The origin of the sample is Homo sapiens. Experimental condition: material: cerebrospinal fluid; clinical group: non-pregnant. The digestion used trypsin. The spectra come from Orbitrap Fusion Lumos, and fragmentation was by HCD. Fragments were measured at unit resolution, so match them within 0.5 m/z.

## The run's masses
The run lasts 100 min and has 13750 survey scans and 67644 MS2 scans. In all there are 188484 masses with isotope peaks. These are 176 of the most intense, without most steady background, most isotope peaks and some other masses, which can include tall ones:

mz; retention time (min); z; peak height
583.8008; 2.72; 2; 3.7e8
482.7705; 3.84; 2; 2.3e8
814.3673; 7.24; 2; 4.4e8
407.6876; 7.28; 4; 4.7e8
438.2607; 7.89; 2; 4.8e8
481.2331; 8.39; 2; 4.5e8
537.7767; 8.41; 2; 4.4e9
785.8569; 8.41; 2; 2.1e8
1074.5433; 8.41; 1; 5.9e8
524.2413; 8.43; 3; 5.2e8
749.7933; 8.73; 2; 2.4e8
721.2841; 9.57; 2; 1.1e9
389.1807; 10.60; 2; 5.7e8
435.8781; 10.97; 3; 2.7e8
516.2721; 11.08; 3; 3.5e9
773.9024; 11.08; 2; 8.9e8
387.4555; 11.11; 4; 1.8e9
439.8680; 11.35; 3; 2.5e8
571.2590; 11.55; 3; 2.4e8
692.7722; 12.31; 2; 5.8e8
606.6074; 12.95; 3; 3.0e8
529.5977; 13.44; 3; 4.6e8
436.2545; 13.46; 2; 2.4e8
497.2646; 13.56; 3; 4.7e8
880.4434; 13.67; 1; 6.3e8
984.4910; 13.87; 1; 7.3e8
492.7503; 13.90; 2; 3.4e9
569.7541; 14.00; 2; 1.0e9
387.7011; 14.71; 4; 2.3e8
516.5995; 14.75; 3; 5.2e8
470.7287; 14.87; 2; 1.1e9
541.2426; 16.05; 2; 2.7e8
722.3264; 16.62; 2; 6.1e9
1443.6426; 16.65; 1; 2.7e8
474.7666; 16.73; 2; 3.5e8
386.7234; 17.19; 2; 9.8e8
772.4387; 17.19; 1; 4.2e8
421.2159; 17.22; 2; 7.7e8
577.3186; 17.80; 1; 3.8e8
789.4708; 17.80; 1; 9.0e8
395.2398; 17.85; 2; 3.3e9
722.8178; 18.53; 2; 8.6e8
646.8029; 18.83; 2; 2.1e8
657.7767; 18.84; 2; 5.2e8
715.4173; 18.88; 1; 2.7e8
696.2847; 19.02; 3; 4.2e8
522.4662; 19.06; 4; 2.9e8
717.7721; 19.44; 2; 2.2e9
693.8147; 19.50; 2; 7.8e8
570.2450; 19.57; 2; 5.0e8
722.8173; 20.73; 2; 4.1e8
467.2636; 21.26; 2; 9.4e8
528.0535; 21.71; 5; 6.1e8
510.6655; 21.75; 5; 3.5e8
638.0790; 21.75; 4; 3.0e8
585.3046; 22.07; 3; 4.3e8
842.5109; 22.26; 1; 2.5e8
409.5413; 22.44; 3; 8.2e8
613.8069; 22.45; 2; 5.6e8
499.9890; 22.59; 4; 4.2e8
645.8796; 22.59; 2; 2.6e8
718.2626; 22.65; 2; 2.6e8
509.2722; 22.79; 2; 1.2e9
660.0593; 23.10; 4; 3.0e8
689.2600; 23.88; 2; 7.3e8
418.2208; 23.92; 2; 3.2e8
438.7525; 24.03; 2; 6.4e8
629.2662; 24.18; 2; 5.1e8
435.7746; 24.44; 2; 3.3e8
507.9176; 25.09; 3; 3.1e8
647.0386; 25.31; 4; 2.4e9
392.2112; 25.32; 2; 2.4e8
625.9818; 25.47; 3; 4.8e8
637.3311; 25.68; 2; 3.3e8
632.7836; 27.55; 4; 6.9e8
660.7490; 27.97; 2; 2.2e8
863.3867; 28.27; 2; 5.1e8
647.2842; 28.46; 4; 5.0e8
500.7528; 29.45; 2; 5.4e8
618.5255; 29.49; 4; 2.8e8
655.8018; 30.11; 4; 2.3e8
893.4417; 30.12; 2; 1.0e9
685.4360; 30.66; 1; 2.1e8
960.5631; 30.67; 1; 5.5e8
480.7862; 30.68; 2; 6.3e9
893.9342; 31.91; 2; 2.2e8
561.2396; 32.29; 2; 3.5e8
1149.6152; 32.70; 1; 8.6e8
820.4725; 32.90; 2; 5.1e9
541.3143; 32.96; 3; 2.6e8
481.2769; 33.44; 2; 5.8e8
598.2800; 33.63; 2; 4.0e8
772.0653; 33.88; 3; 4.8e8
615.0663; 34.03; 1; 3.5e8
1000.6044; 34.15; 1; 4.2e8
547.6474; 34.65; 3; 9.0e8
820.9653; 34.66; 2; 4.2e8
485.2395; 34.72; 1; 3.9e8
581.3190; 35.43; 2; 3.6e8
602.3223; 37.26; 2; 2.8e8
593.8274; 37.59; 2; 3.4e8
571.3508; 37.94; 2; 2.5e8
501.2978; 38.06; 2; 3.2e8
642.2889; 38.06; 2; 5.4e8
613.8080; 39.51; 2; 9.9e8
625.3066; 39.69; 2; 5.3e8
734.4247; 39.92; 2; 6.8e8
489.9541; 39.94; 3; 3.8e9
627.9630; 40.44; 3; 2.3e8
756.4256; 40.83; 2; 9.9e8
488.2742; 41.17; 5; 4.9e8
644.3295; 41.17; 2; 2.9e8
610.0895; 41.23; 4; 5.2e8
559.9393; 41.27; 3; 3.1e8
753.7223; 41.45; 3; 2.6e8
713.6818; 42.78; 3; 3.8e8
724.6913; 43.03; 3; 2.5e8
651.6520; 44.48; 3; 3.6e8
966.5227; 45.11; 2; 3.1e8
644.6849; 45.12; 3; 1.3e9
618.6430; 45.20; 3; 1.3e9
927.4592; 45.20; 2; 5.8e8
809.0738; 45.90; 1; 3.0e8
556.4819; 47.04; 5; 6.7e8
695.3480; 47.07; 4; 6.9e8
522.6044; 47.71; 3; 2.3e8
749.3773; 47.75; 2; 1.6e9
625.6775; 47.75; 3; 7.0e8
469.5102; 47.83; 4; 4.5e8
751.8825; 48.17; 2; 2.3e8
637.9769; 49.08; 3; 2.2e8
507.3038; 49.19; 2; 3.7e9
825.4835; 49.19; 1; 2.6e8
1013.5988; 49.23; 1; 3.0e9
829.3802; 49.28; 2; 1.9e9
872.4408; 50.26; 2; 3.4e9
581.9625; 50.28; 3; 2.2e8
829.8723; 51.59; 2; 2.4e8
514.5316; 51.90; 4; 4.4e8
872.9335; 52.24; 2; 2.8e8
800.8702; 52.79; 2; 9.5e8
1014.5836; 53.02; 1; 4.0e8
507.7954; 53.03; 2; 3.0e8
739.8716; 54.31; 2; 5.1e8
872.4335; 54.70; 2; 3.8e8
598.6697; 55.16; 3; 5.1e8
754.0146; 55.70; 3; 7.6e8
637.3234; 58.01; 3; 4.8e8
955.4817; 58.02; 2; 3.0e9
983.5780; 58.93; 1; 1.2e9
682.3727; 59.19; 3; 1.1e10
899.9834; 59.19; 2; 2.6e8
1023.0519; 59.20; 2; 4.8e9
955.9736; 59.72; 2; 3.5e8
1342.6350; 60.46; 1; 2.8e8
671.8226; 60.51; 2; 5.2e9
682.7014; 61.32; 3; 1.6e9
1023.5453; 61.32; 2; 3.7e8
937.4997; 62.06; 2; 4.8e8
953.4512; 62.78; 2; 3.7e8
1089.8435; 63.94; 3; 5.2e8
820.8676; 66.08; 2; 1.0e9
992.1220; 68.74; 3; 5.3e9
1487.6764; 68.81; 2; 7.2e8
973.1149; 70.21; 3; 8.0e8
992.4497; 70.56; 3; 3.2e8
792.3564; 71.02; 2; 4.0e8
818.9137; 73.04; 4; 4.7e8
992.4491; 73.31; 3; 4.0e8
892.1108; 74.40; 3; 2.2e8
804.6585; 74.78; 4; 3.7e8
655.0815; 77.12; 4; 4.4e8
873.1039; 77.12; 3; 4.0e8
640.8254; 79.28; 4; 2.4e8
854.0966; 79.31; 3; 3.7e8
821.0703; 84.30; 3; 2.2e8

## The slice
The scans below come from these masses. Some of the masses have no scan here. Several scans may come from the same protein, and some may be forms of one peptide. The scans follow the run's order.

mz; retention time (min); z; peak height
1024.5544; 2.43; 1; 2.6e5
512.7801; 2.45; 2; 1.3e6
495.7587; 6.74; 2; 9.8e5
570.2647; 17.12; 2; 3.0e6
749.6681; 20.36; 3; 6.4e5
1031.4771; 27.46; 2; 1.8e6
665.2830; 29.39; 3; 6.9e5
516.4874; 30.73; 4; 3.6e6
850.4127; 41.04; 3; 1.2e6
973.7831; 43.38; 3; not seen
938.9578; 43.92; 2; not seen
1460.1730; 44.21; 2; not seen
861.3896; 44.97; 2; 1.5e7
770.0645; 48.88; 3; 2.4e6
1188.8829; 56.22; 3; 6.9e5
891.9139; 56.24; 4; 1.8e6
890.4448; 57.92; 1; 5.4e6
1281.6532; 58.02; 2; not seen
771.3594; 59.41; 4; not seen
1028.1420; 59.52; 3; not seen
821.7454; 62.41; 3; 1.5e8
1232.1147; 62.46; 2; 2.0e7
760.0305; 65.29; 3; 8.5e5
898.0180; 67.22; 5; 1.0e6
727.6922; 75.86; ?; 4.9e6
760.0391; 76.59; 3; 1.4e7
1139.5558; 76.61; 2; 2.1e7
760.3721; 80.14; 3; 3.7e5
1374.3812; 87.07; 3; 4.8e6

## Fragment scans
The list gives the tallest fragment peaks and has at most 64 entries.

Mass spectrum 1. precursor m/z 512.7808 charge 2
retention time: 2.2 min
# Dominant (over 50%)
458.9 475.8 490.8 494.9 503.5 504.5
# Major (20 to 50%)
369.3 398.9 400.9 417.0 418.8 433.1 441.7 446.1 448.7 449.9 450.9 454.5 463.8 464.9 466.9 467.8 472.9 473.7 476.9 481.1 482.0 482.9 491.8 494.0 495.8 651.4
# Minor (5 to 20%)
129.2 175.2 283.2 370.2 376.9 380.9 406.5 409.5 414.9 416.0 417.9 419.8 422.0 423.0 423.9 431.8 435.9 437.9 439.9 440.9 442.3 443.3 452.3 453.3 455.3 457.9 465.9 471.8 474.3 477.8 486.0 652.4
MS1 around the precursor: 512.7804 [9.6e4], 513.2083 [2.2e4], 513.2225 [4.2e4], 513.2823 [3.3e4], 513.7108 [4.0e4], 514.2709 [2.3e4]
Ions assigned: 175.2 -> y1, 369.3 -> y3, 503.5 -> prec-18^2, 651.4 -> y6, 652.4 -> y6 iso1
Best hit: AAGSSPGKPPR
ID confidence: very likely, 95%
From: Cystatin-C (CST3, P01034)

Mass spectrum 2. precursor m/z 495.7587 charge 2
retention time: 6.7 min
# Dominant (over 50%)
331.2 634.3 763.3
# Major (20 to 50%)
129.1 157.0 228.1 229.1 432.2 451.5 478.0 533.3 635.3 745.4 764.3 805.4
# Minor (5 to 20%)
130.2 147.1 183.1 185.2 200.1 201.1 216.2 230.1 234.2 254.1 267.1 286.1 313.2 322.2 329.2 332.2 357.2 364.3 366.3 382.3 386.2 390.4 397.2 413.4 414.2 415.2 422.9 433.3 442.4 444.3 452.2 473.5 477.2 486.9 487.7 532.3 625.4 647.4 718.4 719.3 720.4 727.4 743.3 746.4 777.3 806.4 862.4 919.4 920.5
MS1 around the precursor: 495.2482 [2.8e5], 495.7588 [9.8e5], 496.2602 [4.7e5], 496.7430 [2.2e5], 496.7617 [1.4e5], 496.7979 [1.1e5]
Ions assigned: 129.1 -> b2 or y1-18, 147.1 -> y1, 200.1 -> a3, 216.2 -> y2-18, 228.1 -> b3, 234.2 -> y2, 267.1 -> y5^2, 313.2 -> y3-18, 329.2 -> a4, 331.2 -> y3, 357.2 -> b4, 382.3 -> y7^2, 432.2 -> y4, 433.3 -> y4 iso1, 486.9 -> prec-18^2, 533.3 -> y5, 634.3 -> y6, 635.3 -> y6 iso1, 763.3 -> y7, 764.3 -> y7 iso1, 862.4 -> y8, 919.4 -> y9, 920.5 -> y9 iso1
Best hit: AGVETTTPSK
ID confidence: near certain, 99%
From: Immunoglobulin lambda constant 2 (IGLC2, P0DOY2) (or a close relative)

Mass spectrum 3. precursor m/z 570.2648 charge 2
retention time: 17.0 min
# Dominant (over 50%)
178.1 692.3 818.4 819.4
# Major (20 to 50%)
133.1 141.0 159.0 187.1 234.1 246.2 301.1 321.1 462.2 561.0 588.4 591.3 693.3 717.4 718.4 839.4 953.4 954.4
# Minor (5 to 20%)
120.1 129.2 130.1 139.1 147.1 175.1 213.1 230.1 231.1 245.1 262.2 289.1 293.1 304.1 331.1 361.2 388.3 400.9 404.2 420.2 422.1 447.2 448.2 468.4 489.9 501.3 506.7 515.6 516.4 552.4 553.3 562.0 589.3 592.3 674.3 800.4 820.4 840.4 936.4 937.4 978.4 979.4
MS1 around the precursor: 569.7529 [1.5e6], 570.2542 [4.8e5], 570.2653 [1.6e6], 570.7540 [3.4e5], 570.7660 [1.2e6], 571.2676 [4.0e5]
Ions assigned: 120.1 -> immonium F, 129.2 -> y1-18, 147.1 -> y1, 159.0 -> a2, 187.1 -> b2, 246.2 -> y2, 301.1 -> b3, 361.2 -> y3, 420.2 -> y7^2 or a4, 448.2 -> b4, 462.2 -> y4, 561.0 -> prec-18^2, 591.3 -> y5, 592.3 -> y5 iso1, 674.3 -> y6-18, 692.3 -> y6, 693.3 -> y6 iso1, 839.4 -> y7, 840.4 -> y7 iso1, 936.4 -> y8-17, 937.4 -> y8-17 iso1, 953.4 -> y8, 954.4 -> y8 iso1
Best hit: GENFTETDVK
ID confidence: near certain, 99%
From: Major prion protein (PRNP, P04156)

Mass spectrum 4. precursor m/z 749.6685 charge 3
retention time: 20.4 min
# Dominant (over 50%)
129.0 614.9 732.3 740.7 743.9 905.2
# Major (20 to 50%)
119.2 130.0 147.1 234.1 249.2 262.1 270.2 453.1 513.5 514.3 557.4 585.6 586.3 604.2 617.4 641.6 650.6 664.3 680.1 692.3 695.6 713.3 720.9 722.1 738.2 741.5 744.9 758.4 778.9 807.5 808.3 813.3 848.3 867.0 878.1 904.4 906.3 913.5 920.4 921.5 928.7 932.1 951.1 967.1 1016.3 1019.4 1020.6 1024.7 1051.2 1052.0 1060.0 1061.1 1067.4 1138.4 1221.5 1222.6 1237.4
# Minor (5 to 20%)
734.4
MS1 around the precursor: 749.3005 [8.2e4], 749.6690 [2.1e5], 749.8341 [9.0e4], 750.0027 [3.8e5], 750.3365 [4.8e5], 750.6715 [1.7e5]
Ions assigned: 129.0 -> y1-18, 147.1 -> y1, 234.1 -> y2, 557.4 -> b10^2, 614.9 -> b11^2, 664.3 -> b12^2, 680.1 -> y12^2, 692.3 -> y6, 720.9 -> b13^2, 743.9 -> prec-18^3, 807.5 -> y7, 920.4 -> y8, 951.1 -> b17^2, 967.1 -> y17^2, 1019.4 -> y9, 1024.7 -> y18^2, 1051.2 -> b19^2 or y19-18^2, 1060.0 -> y19^2, 1221.5 -> y11, 1222.6 -> y11 iso1
Best hit: KAN(deam)DESNEHSDVIDSQ(deam)ELSK
ID confidence: toss-up, 50%
Also possible: KANDESN(deam)EHSDVIDSQ(deam)ELSK - toss-up, 40%
From: Osteopontin (SPP1, P10451)

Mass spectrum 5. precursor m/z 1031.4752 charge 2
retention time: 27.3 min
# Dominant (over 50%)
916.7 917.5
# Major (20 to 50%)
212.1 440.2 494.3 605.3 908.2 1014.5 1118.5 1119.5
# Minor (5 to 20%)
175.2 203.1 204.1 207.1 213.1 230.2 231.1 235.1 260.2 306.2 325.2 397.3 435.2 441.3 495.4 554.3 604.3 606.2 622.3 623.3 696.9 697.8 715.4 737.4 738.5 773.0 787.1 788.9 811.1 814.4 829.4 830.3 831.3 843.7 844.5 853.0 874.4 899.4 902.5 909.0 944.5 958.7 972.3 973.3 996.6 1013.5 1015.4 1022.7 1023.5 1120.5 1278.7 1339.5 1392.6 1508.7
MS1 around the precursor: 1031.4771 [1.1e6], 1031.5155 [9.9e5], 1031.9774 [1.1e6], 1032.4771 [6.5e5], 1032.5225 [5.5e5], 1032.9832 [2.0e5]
Ions assigned: 212.1 -> b2-18, 230.2 -> b2, 260.2 -> y2, 397.3 -> y3, 494.3 -> y4, 495.4 -> y4 iso1, 554.3 -> b5, 604.3 -> y5-18, 605.3 -> y5-17, 606.2 -> y5-17 iso1, 622.3 -> y5, 737.4 -> y6, 874.4 -> y7, 916.7 -> y15^2, 1022.7 -> prec-18^2, 1118.5 -> y9, 1119.5 -> y9 iso1, 1278.7 -> y10, 1508.7 -> y12
Best hit: TQPNLDN(deam)C(cam)PFHDQPHLK
ID confidence: toss-up, 45%
Also possible: TQPN(deam)LDNC(cam)PFHDQPHLK - long shot, 5%
From: Cystatin-C (CST3, P01034), if the peptide is right

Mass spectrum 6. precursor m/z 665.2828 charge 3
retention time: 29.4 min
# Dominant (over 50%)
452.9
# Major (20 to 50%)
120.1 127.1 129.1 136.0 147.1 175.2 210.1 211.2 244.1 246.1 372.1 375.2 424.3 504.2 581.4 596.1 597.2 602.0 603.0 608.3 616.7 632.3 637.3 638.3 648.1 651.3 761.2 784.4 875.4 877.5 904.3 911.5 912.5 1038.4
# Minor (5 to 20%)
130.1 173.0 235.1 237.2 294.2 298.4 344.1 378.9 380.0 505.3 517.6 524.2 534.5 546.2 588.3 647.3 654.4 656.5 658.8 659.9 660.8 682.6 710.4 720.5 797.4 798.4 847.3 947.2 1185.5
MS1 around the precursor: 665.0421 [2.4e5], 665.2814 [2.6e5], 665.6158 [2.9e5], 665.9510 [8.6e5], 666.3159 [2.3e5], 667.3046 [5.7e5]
Ions assigned: 120.1 -> immonium F, 136.0 -> immonium Y, 173.0 -> b2, 175.2 -> y1, 246.1 -> y2, 375.2 -> y3, 504.2 -> y4, 608.3 -> b10-18^2 or y14^3, 632.3 -> y5, 761.2 -> y6, 798.4 -> y12^2, 875.4 -> y7, 911.5 -> y14^2, 1038.4 -> y8, 1185.5 -> y9
Best hit: GDPEC(cam)HLFYNEQQ(deam)EAR
ID confidence: very likely, 90%
Also possible: GDPEC(cam)HLFYNEQ(deam)QEAR - long shot, 5%
From: Insulin-like growth factor-binding protein 2 (IGFBP2, P18065)

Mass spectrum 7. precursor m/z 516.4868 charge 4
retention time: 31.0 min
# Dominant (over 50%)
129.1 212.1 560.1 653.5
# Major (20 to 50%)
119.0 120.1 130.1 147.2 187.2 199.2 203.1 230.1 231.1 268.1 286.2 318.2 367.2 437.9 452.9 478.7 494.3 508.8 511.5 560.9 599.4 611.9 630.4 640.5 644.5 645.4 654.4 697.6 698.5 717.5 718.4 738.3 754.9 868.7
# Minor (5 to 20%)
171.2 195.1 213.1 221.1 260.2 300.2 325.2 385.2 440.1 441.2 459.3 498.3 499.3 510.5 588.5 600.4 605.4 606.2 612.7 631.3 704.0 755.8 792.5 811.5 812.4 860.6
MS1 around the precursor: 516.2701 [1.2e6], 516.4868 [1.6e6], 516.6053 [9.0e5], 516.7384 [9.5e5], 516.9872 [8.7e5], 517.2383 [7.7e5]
Ions assigned: 129.1 -> y1-18, 147.2 -> y1, 199.2 -> y3^2, 212.1 -> b2-18, 230.1 -> b2, 260.2 -> y2, 494.3 -> y4, 560.1 -> y9^2, 605.4 -> y5-18, 611.9 -> y15^3, 640.5 -> y10^2, 697.6 -> y11^2, 738.3 -> y6, 754.9 -> y12^2, 811.5 -> y13^2, 868.7 -> y14^2
Best hit: TQPN(deam)LDNC(cam)PFHDQ(deam)PHLK
ID confidence: toss-up, 45%
Also possible: TQPNLDN(deam)C(cam)PFHDQ(deam)PHLK - long shot, 35%; TQ(deam)PNLDNC(cam)PFHDQ(deam)PHLK - long shot, 5%
From: Cystatin-C (CST3, P01034)

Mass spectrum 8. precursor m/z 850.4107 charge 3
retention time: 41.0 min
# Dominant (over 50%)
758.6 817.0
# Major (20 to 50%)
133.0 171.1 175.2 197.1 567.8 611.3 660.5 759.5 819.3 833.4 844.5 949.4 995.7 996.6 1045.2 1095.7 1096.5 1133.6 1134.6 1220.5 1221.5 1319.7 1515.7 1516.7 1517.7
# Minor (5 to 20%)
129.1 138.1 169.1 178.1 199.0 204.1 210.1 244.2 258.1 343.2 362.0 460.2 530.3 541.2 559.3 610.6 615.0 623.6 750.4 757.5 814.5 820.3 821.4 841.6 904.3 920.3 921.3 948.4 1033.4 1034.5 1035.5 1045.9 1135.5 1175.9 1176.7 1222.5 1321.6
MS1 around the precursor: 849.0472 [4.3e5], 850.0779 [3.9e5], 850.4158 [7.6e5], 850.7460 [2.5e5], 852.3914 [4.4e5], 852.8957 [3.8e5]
Ions assigned: 171.1 -> a2, 175.2 -> y1, 199.0 -> b2, 460.2 -> b4, 530.3 -> y4, 541.2 -> b5-18, 559.3 -> b5, 660.5 -> y11^2, 758.6 -> y13^2, 819.3 -> y6, 844.5 -> prec-18^3, 920.3 -> b8, 948.4 -> y7, 995.7 -> y17^2, 1033.4 -> b9, 1045.2 -> y18^2, 1095.7 -> y19^2, 1133.6 -> y9, 1134.6 -> y9 iso1, 1175.9 -> y20^2, 1220.5 -> y10, 1221.5 -> y10 iso1, 1319.7 -> y11, 1515.7 -> y13, 1516.7 -> y13 iso1
Best hit: TPC(cam)TVSC(cam)NIPVVSGKEC(cam)EEIIR via the M+1 peak
ID confidence: likely, 80%
Also possible: TPC(cam)TVSC(cam)N(deam)IPVVSGKEC(cam)EEIIR - long shot, 5%
From: Fibrinogen beta chain (FGB, P02675)

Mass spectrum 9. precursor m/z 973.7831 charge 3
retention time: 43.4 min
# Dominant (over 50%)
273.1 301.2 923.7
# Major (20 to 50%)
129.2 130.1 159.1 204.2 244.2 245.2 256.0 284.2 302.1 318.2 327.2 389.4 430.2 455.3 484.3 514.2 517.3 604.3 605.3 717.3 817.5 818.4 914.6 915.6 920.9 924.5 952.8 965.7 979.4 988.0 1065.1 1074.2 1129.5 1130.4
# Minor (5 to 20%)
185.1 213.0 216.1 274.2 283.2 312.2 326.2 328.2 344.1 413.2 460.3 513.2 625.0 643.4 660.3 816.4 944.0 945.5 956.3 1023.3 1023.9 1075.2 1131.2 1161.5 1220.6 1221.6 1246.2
Ions assigned: 129.2 -> y1-18, 159.1 -> immonium W, 204.2 -> y2, 273.1 -> a2, 283.2 -> b2-18, 301.2 -> b2, 318.2 -> y3, 413.2 -> b3-17, 430.2 -> b3, 460.3 -> y5, 513.2 -> b4-18, 517.3 -> y6, 604.3 -> y7, 605.3 -> y7 iso1, 660.3 -> b5, 717.3 -> y8, 816.4 -> y9, 817.5 -> y17^2, 914.6 -> y19-18^2, 923.7 -> y19^2, 945.5 -> b8, 988.0 -> y20^2, 1074.2 -> y22^2, 1161.5 -> y12
Best hit: NWETEITAQ(deam)PDGGKTENC(cam)AVLSGAANGK
ID confidence: toss-up, 50%
Also possible: NWETEITAQPDGGKTEN(deam)C(cam)AVLSGAANGK - long shot, 20%
From: Tetranectin (CLEC3B, P05452), if the peptide is right

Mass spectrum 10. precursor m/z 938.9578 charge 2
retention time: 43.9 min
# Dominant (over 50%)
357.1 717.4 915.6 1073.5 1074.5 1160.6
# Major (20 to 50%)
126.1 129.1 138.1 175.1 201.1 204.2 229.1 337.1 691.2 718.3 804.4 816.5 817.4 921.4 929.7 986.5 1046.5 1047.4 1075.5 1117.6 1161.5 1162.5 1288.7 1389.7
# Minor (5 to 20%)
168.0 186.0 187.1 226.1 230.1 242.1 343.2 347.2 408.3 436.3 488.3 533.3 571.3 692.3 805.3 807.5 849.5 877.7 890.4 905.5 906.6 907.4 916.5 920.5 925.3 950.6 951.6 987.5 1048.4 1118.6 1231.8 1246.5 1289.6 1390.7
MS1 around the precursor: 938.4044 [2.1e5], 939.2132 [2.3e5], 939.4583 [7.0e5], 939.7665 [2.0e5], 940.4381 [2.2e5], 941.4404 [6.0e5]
Ions assigned: 175.1 -> y1, 187.1 -> b2, 533.3 -> y5, 571.3 -> b6-17, 717.4 -> y7, 718.3 -> y7 iso1, 804.4 -> y8, 805.3 -> y8 iso1, 986.5 -> b11, 987.5 -> b11 iso1, 1073.5 -> b12, 1074.5 -> b12 iso1, 1160.6 -> b13, 1161.5 -> b13 iso1
Best hit: VSADSQGGRAGSSSPSSALR
ID confidence: very likely, 90%
From: Uncharacterized protein FLJ30774 (Q96NJ1)

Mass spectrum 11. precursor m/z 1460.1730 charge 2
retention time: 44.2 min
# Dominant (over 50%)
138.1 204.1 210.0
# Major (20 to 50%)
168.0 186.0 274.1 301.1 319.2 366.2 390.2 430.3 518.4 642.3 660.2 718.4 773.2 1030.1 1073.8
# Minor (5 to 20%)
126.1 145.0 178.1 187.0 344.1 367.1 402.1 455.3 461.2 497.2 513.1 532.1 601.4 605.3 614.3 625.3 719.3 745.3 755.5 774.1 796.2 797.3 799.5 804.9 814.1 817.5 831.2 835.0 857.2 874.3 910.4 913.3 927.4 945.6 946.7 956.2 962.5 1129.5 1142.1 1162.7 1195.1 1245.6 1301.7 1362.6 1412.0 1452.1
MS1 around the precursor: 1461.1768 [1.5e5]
Ions assigned: 186.0 -> y2-18, 204.1 -> y2, 301.1 -> b2, 319.2 -> y3, 390.2 -> y4, 430.3 -> b3, 461.2 -> y5, 513.1 -> b4-18, 518.4 -> y6, 605.3 -> y7, 642.3 -> b5-18, 660.2 -> b5, 718.4 -> y8, 719.3 -> y8 iso1, 745.3 -> a6, 755.5 -> b6-18 or b14-18^2, 799.5 -> y9-18, 817.5 -> y9, 874.3 -> b7, 927.4 -> b8-18, 945.6 -> b8, 1162.7 -> y12, 1195.1 -> y24^2, 1245.6 -> y25^2
Best hit: NWETEITAQPDGGKTENC(cam)AVLSGAAN(deam)GK
ID confidence: near certain, 99%
From: Tetranectin (CLEC3B, P05452)

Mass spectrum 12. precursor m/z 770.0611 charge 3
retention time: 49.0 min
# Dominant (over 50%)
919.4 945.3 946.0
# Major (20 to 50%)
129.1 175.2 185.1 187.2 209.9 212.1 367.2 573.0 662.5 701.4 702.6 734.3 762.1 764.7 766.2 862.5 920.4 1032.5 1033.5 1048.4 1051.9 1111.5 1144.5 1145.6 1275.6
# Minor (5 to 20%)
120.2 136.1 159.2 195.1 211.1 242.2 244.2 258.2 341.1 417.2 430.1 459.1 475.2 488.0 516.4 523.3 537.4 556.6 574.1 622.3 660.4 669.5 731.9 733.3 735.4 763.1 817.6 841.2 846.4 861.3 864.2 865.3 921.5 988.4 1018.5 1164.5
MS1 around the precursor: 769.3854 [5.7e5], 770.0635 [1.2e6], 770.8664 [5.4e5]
Ions assigned: 136.1 -> immonium Y, 175.2 -> y1, 185.1 -> a2, 195.1 -> b2-18, 341.1 -> b3, 417.2 -> y3, 537.4 -> b9^2, 573.0 -> b10^2, 660.4 -> b5, 734.3 -> y6, 735.4 -> y6 iso1, 846.4 -> b7, 862.5 -> y7, 919.4 -> y8, 920.4 -> y8 iso1, 946.0 -> b17^2, 1032.5 -> y9, 1048.4 -> y18^2, 1144.5 -> b10, 1145.6 -> b10 iso1, 1275.6 -> b11
Best hit: LVQYRGEVQAMLGQSTEELR via the M+1 peak
ID confidence: toss-up, 50%
Also possible: LVQYRGEVQAMLGQ(deam)STEELR - long shot, 30%
From: Apolipoprotein E (APOE, P02649), if the peptide is right

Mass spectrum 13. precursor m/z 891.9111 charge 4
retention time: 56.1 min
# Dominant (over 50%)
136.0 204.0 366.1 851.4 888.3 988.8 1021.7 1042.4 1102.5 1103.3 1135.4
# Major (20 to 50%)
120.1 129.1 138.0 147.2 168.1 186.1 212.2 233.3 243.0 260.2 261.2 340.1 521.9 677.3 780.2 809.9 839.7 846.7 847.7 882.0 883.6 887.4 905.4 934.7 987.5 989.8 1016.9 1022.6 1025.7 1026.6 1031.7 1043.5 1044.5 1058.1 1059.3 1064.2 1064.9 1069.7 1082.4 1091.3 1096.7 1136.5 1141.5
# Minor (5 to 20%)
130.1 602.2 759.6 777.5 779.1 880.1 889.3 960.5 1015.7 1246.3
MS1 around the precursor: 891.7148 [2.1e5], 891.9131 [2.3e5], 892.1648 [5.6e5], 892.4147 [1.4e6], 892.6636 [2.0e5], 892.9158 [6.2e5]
Ions assigned: 120.1 -> immonium F, 129.1 -> y1-18, 136.0 -> immonium Y, 147.2 -> y1, 243.0 -> b2-18 or y2-17, 260.2 -> y2, 521.9 -> y9^2, 602.2 -> b5, 779.1 -> b12^2, 880.1 -> y15^2, 905.4 -> y8, 988.8 -> y24^3, 1021.7 -> y25^3, 1042.4 -> y9, 1043.5 -> y9 iso1, 1064.2 -> y26^3, 1069.7 -> y18^2, 1082.4 -> b17^2, 1102.5 -> y27^3 or b27^3, 1141.5 -> y10
Best hit: YPNQVYYRPMDEYSNQNNFVHDCVNITIK
ID confidence: near certain, 99%
From: Major prion protein (PRNP, P04156)

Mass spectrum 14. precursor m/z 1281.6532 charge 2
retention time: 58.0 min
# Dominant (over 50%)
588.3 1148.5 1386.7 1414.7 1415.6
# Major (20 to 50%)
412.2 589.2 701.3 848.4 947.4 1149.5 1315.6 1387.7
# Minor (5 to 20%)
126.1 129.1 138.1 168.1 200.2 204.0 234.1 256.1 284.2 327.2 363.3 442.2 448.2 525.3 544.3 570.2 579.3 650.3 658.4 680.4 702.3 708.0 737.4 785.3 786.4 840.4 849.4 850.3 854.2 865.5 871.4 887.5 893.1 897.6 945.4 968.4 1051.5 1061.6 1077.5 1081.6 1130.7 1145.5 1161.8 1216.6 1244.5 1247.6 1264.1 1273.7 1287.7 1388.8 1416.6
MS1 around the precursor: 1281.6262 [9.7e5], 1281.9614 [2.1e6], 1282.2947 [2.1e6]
Ions assigned: 129.1 -> a1 or y1-18, 234.1 -> y2, 448.2 -> y4, 579.3 -> y5, 588.3 -> b5-18, 680.4 -> y6, 708.0 -> b12^2, 737.4 -> y7, 840.4 -> b7, 848.4 -> y8-17, 849.4 -> y8-17 iso1, 865.5 -> y8, 968.4 -> b8, 1051.5 -> y9, 1081.6 -> b9, 1148.5 -> y10, 1149.5 -> y10 iso1, 1216.6 -> a10, 1244.5 -> b10, 1247.6 -> y11, 1287.7 -> a11, 1315.6 -> b11, 1386.7 -> a12, 1414.7 -> b12, 1415.6 -> b12 iso1
Best hit: RKAFCSFQIYAVPWQGTMTLSK
ID confidence: near certain, 99%
From: Cystatin-C (CST3, P01034)

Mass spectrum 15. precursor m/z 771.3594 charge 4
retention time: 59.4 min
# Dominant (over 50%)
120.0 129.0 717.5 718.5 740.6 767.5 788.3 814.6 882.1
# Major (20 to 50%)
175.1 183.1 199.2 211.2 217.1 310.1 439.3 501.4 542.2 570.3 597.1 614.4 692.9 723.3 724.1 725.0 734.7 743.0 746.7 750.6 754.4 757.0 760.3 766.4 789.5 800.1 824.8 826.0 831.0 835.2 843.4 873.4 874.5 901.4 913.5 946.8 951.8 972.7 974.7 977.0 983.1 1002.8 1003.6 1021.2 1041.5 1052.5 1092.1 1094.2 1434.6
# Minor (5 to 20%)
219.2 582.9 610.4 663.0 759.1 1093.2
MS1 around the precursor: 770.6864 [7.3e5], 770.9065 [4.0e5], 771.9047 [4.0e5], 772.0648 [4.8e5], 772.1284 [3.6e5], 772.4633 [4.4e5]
Ions assigned: 120.0 -> immonium F, 129.0 -> a1, 175.1 -> y1, 439.3 -> b4-18, 570.3 -> b5, 717.5 -> b6, 788.3 -> b7, 824.8 -> y13^2 or b15^2, 873.4 -> b16^2, 901.4 -> b8, 974.7 -> y16-18^2 or a9, 1002.8 -> b9, 1434.6 -> y11 or b13
Best hit: RGENLFAITDEGMDVPLAMEEWHHER
ID confidence: very likely, 90%
From: Peptidase inhibitor 16 (PI16, Q6UXB8)

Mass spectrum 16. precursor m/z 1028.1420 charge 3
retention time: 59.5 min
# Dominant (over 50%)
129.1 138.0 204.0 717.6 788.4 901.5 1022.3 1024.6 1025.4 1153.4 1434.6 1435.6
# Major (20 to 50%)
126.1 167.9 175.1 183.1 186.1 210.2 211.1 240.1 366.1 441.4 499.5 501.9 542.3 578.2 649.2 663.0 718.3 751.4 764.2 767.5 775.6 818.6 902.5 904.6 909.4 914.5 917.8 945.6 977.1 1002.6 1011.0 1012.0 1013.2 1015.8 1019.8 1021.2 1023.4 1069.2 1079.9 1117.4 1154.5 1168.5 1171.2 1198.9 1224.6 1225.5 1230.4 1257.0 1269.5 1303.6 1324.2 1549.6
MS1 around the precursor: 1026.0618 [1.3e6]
Same neutral mass as scan 15, at another charge and at about the same time. The peaks in common include that scan's b7, b8, b9 and y1.
Ions assigned: 129.1 -> a1, 175.1 -> y1, 186.1 -> a2, 441.4 -> y3, 501.9 -> b9^2, 542.3 -> a5, 578.2 -> y4, 764.2 -> y5, 767.5 -> y12^2, 775.6 -> b14^2, 788.4 -> b7, 901.5 -> b8, 902.5 -> b8 iso1, 1002.6 -> b9, 1117.4 -> b10, 1153.4 -> y8, 1154.5 -> y8 iso1, 1224.6 -> y9, 1257.0 -> y21^2, 1303.6 -> b12, 1434.6 -> y11 or b13, 1549.6 -> b14
Best hit: RGENLFAITDEGMDVPLAMEEWHHER
ID confidence: near certain, 99%
From: Peptidase inhibitor 16 (PI16, Q6UXB8)

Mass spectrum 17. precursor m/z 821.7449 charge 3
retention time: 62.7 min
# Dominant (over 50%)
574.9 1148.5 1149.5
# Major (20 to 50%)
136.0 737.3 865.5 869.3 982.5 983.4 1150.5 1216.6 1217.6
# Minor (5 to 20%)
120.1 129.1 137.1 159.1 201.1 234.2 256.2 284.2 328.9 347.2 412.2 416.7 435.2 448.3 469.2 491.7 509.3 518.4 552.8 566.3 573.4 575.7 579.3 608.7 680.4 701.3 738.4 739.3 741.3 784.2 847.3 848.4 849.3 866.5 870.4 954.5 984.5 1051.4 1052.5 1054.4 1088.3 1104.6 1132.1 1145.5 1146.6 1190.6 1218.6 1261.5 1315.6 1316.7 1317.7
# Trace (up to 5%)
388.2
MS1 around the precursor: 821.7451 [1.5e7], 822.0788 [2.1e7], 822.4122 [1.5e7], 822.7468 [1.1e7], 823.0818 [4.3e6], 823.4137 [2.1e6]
Compared with scan 14, this peptide measures about 99.08 Da lighter. The peaks in common include that scan's y2, y4, y5, y6, y7, y8, y9 and y10. Shifted by that mass: that scan's b8 to 869.3 (b7 here), b9 to 982.5 (b8 here), b10 to 1145.5 (b9 here), b11 to 1216.6 (b10 here), b12 to 1315.6 (b11 here).
Ions assigned: 120.1 -> immonium F, 129.1 -> y1-18, 136.0 -> immonium Y, 159.1 -> immonium W, 234.2 -> y2, 435.2 -> b7^2, 448.3 -> y4, 491.7 -> b8^2, 573.4 -> b9^2, 574.9 -> y10^2, 579.3 -> y5, 608.7 -> b10^2, 680.4 -> y6, 737.3 -> y7, 738.4 -> y7 iso1, 847.3 -> y8-18, 848.4 -> y8-17, 865.5 -> y8, 866.5 -> y8 iso1, 869.3 -> b7, 870.4 -> b7 iso1, 954.5 -> a8, 982.5 -> b8, 983.4 -> b8 iso1, 1051.4 -> y9, 1052.5 -> y9 iso1, 1145.5 -> b9, 1148.5 -> y10, 1149.5 -> y10 iso1, 1216.6 -> b10, 1217.6 -> b10 iso1, 1315.6 -> b11, 1316.7 -> b11 iso1
Best hit: KAFC(cam)SFQIYAVPWQGTMTLSK
ID confidence: near certain, 99%
From: Cystatin-C (CST3, P01034)

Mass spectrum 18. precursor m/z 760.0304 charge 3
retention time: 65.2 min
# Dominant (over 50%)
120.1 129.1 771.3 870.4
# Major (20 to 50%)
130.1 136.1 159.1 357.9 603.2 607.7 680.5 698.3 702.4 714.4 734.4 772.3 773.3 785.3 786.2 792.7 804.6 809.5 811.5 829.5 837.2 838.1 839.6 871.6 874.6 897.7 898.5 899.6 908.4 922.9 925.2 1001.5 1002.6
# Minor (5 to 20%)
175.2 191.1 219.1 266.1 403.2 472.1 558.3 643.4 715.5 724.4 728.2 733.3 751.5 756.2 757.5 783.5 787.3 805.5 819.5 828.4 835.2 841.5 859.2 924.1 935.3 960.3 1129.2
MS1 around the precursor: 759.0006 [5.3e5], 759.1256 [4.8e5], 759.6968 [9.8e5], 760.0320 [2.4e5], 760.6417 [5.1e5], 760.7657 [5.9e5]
Ions assigned: none
Best hit: not identified

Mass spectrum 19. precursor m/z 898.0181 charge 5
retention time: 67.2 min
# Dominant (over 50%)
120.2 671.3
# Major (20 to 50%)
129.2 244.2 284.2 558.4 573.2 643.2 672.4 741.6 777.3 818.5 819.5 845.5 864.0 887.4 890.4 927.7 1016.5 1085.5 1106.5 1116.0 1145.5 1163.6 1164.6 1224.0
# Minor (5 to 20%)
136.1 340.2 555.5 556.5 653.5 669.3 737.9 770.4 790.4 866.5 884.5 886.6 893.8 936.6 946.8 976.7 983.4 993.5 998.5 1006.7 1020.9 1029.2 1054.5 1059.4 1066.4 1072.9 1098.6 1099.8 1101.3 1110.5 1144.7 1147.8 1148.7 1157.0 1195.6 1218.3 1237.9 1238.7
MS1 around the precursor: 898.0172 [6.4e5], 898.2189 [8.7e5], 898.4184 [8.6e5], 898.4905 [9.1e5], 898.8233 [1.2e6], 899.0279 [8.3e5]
Ions assigned: 120.2 -> immonium F, 129.2 -> a1 or y1-18, 136.1 -> immonium Y, 244.2 -> a2, 558.4 -> b5, 573.2 -> b10^2, 653.5 -> b6-18, 671.3 -> b6, 672.4 -> b6 iso1, 818.5 -> b7, 819.5 -> b21^3, 890.4 -> y8-18, 976.7 -> y25^3, 1110.5 -> y10, 1144.7 -> b10, 1163.6 -> b20^2
Best hit: RDTANLFPQTSLTLHMWPDTEGTFNVEC(cam)LTTDHYTGGMK via the M+1 peak
ID confidence: toss-up, 60%
Also possible: RDTANLFPQTSLTLHMWPDTEGTFN(deam)VEC(cam)LTTDHYTGGMK - long shot, 20%
From: Ceruloplasmin (CP, P00450)

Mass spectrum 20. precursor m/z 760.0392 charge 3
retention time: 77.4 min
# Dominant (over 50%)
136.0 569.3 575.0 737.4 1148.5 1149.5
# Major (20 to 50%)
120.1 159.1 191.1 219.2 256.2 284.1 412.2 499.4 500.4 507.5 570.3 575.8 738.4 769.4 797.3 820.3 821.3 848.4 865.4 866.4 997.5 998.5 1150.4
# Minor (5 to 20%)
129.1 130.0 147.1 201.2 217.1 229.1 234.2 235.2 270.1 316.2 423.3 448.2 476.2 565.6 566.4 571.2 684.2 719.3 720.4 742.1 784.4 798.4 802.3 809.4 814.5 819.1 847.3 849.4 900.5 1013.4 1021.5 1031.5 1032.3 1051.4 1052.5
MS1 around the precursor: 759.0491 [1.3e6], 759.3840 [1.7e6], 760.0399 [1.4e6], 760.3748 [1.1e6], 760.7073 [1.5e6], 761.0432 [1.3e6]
Compared with scan 17, the neutral mass is about 185.12 Da lighter. Shared peaks include scan 17's y2, y4, y7, y8, y9, y10 and y10^2. Moved by the same mass: scan 17's b7 to 684.2 (b6 here), b8 to 797.3 (b7 here), b10 to 1031.5 (b9 here).
Ions assigned: 120.1 -> immonium F, 129.1 -> y1-18, 136.0 -> immonium Y, 147.1 -> y1, 159.1 -> immonium W, 191.1 -> a2, 201.2 -> b2-18, 217.1 -> y2-17, 219.2 -> b2, 234.2 -> y2, 448.2 -> y4, 575.0 -> y10^2, 684.2 -> b6, 719.3 -> y7-18, 720.4 -> y7-17, 737.4 -> y7, 738.4 -> y7 iso1, 797.3 -> b7, 847.3 -> y8-18, 848.4 -> y8-17, 865.4 -> y8, 866.4 -> y8 iso1, 1013.4 -> b9-18, 1031.5 -> b9, 1051.4 -> y9, 1052.5 -> y9 iso1, 1148.5 -> y10, 1149.5 -> y10 iso1
Best hit: AFCSFQIYAVPWQGTMTLSK
ID confidence: near certain, 99%
From: Cystatin-C (CST3, P01034)

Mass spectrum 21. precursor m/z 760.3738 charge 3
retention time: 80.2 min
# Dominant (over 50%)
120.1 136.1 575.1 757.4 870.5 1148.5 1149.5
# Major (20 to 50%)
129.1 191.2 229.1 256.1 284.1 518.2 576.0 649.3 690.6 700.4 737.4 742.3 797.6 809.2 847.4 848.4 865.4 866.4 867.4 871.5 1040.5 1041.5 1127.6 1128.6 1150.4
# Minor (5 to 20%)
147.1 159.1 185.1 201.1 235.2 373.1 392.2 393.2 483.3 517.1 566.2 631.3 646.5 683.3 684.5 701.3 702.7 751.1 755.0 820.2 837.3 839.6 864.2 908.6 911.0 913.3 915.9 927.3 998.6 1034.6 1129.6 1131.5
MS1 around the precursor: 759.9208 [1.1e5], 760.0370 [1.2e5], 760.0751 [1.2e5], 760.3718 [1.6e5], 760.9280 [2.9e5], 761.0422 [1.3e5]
Ions assigned: none
Best hit: no peptide assigned

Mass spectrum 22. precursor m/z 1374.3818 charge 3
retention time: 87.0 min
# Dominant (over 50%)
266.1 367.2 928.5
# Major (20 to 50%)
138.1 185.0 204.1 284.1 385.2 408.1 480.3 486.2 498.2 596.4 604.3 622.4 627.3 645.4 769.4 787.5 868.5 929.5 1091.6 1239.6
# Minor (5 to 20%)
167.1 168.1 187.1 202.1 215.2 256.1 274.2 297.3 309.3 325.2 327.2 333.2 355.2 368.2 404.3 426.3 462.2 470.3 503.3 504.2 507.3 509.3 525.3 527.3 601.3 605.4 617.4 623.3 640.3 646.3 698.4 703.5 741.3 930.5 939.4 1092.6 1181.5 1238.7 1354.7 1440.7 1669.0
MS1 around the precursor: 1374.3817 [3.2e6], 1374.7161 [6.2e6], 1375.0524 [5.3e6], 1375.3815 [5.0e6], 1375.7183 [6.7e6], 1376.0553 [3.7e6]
Ions assigned: 167.1 -> y2^2, 327.2 -> b4, 333.2 -> y2, 404.3 -> y3, 408.1 -> b5-18, 426.3 -> b5, 486.2 -> y4-17, 503.3 -> y4, 509.3 -> b6-18, 527.3 -> b6, 604.3 -> y5, 622.4 -> b7-18, 640.3 -> b7, 703.5 -> y6, 769.4 -> b8-18, 787.5 -> b8, 928.5 -> y9, 929.5 -> y9 iso1, 1091.6 -> y10, 1092.6 -> y10 iso1, 1238.7 -> y11, 1354.7 -> y25^2, 1440.7 -> y13
Best hit: AAPSVTLFPPSSEELQANKATLVCLISDFYPGAVTVAWK
ID confidence: very likely, 90%
From: Immunoglobulin lambda constant 2 (IGLC2, P0DOY2) (or a close relative)

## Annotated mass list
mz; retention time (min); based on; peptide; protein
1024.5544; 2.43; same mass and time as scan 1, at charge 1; AAGSSPGKPPR; CST3
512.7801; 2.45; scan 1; AAGSSPGKPPR; CST3
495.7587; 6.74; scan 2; AGVETTTPSK; IGLC2 (or a close relative)
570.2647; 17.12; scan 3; GENFTETDVK; PRNP
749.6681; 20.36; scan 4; KAN(deam)DESNEHSDVIDSQ(deam)ELSK (site uncertain); SPP1
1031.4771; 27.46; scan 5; TQPNLDN(deam)C(cam)PFHDQPHLK (only a guess); CST3, if the peptide is right
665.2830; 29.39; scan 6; GDPEC(cam)HLFYNEQQ(deam)EAR (site uncertain); IGFBP2
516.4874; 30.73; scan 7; TQPN(deam)LDNC(cam)PFHDQ(deam)PHLK (site uncertain); CST3
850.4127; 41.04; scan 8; TPC(cam)TVSC(cam)NIPVVSGKEC(cam)EEIIR via the M+1 peak (uncertain); FGB
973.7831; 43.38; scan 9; NWETEITAQ(deam)PDGGKTENC(cam)AVLSGAANGK (uncertain); CLEC3B, if the peptide is right
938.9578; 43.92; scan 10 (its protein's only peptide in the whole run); VSADSQGGRAGSSSPSSALR; Uncharacterized protein FLJ30774 (Q96NJ1) (rests on one peptide)
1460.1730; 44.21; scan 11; NWETEITAQPDGGKTENC(cam)AVLSGAAN(deam)GK; CLEC3B
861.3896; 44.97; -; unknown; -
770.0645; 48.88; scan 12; LVQYRGEVQAMLGQSTEELR via the M+1 peak (uncertain); APOE, if the peptide is right
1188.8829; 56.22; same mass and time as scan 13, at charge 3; YPNQVYYRPMDEYSNQNNFVHDCVNITIK; PRNP
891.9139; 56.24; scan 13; YPNQVYYRPMDEYSNQNNFVHDCVNITIK; PRNP
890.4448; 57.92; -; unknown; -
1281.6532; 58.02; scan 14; RKAFCSFQIYAVPWQGTMTLSK; CST3
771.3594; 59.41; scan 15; RGENLFAITDEGMDVPLAMEEWHHER; PI16
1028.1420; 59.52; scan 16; RGENLFAITDEGMDVPLAMEEWHHER; PI16
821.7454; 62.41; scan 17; KAFC(cam)SFQIYAVPWQGTMTLSK; CST3
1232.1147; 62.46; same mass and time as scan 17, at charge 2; KAFC(cam)SFQIYAVPWQGTMTLSK; CST3
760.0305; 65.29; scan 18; unknown; -
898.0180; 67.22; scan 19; RDTANLFPQTSLTLHMWPDTEGTFNVEC(cam)LTTDHYTGGMK via the M+1 peak (uncertain); CP
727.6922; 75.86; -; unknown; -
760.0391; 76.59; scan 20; AFCSFQIYAVPWQGTMTLSK; CST3
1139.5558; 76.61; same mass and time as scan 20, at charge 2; AFCSFQIYAVPWQGTMTLSK; CST3
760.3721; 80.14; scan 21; unknown; -
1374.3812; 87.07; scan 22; AAPSVTLFPPSSEELQANKATLVCLISDFYPGAVTVAWK; IGLC2 (or a close relative)

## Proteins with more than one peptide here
- Scans 1, 7, 14, 17 and 20: 5 peptides of Cystatin-C (CST3, P01034). These scans cover residues 24-34 and 102-140 of its 146 residues. Scan 5 may belong here too.
- Scans 2 and 22: 2 peptides of Immunoglobulin lambda constant 2 (IGLC2, P0DOY2). These scans cover residues 5-43 and 51-60 of its 106 residues. Each could also come from a close relative.
- Scans 3 and 13: 2 peptides of Major prion protein (PRNP, P04156). These scans cover residues 157-185 and 195-204 of its 253 residues.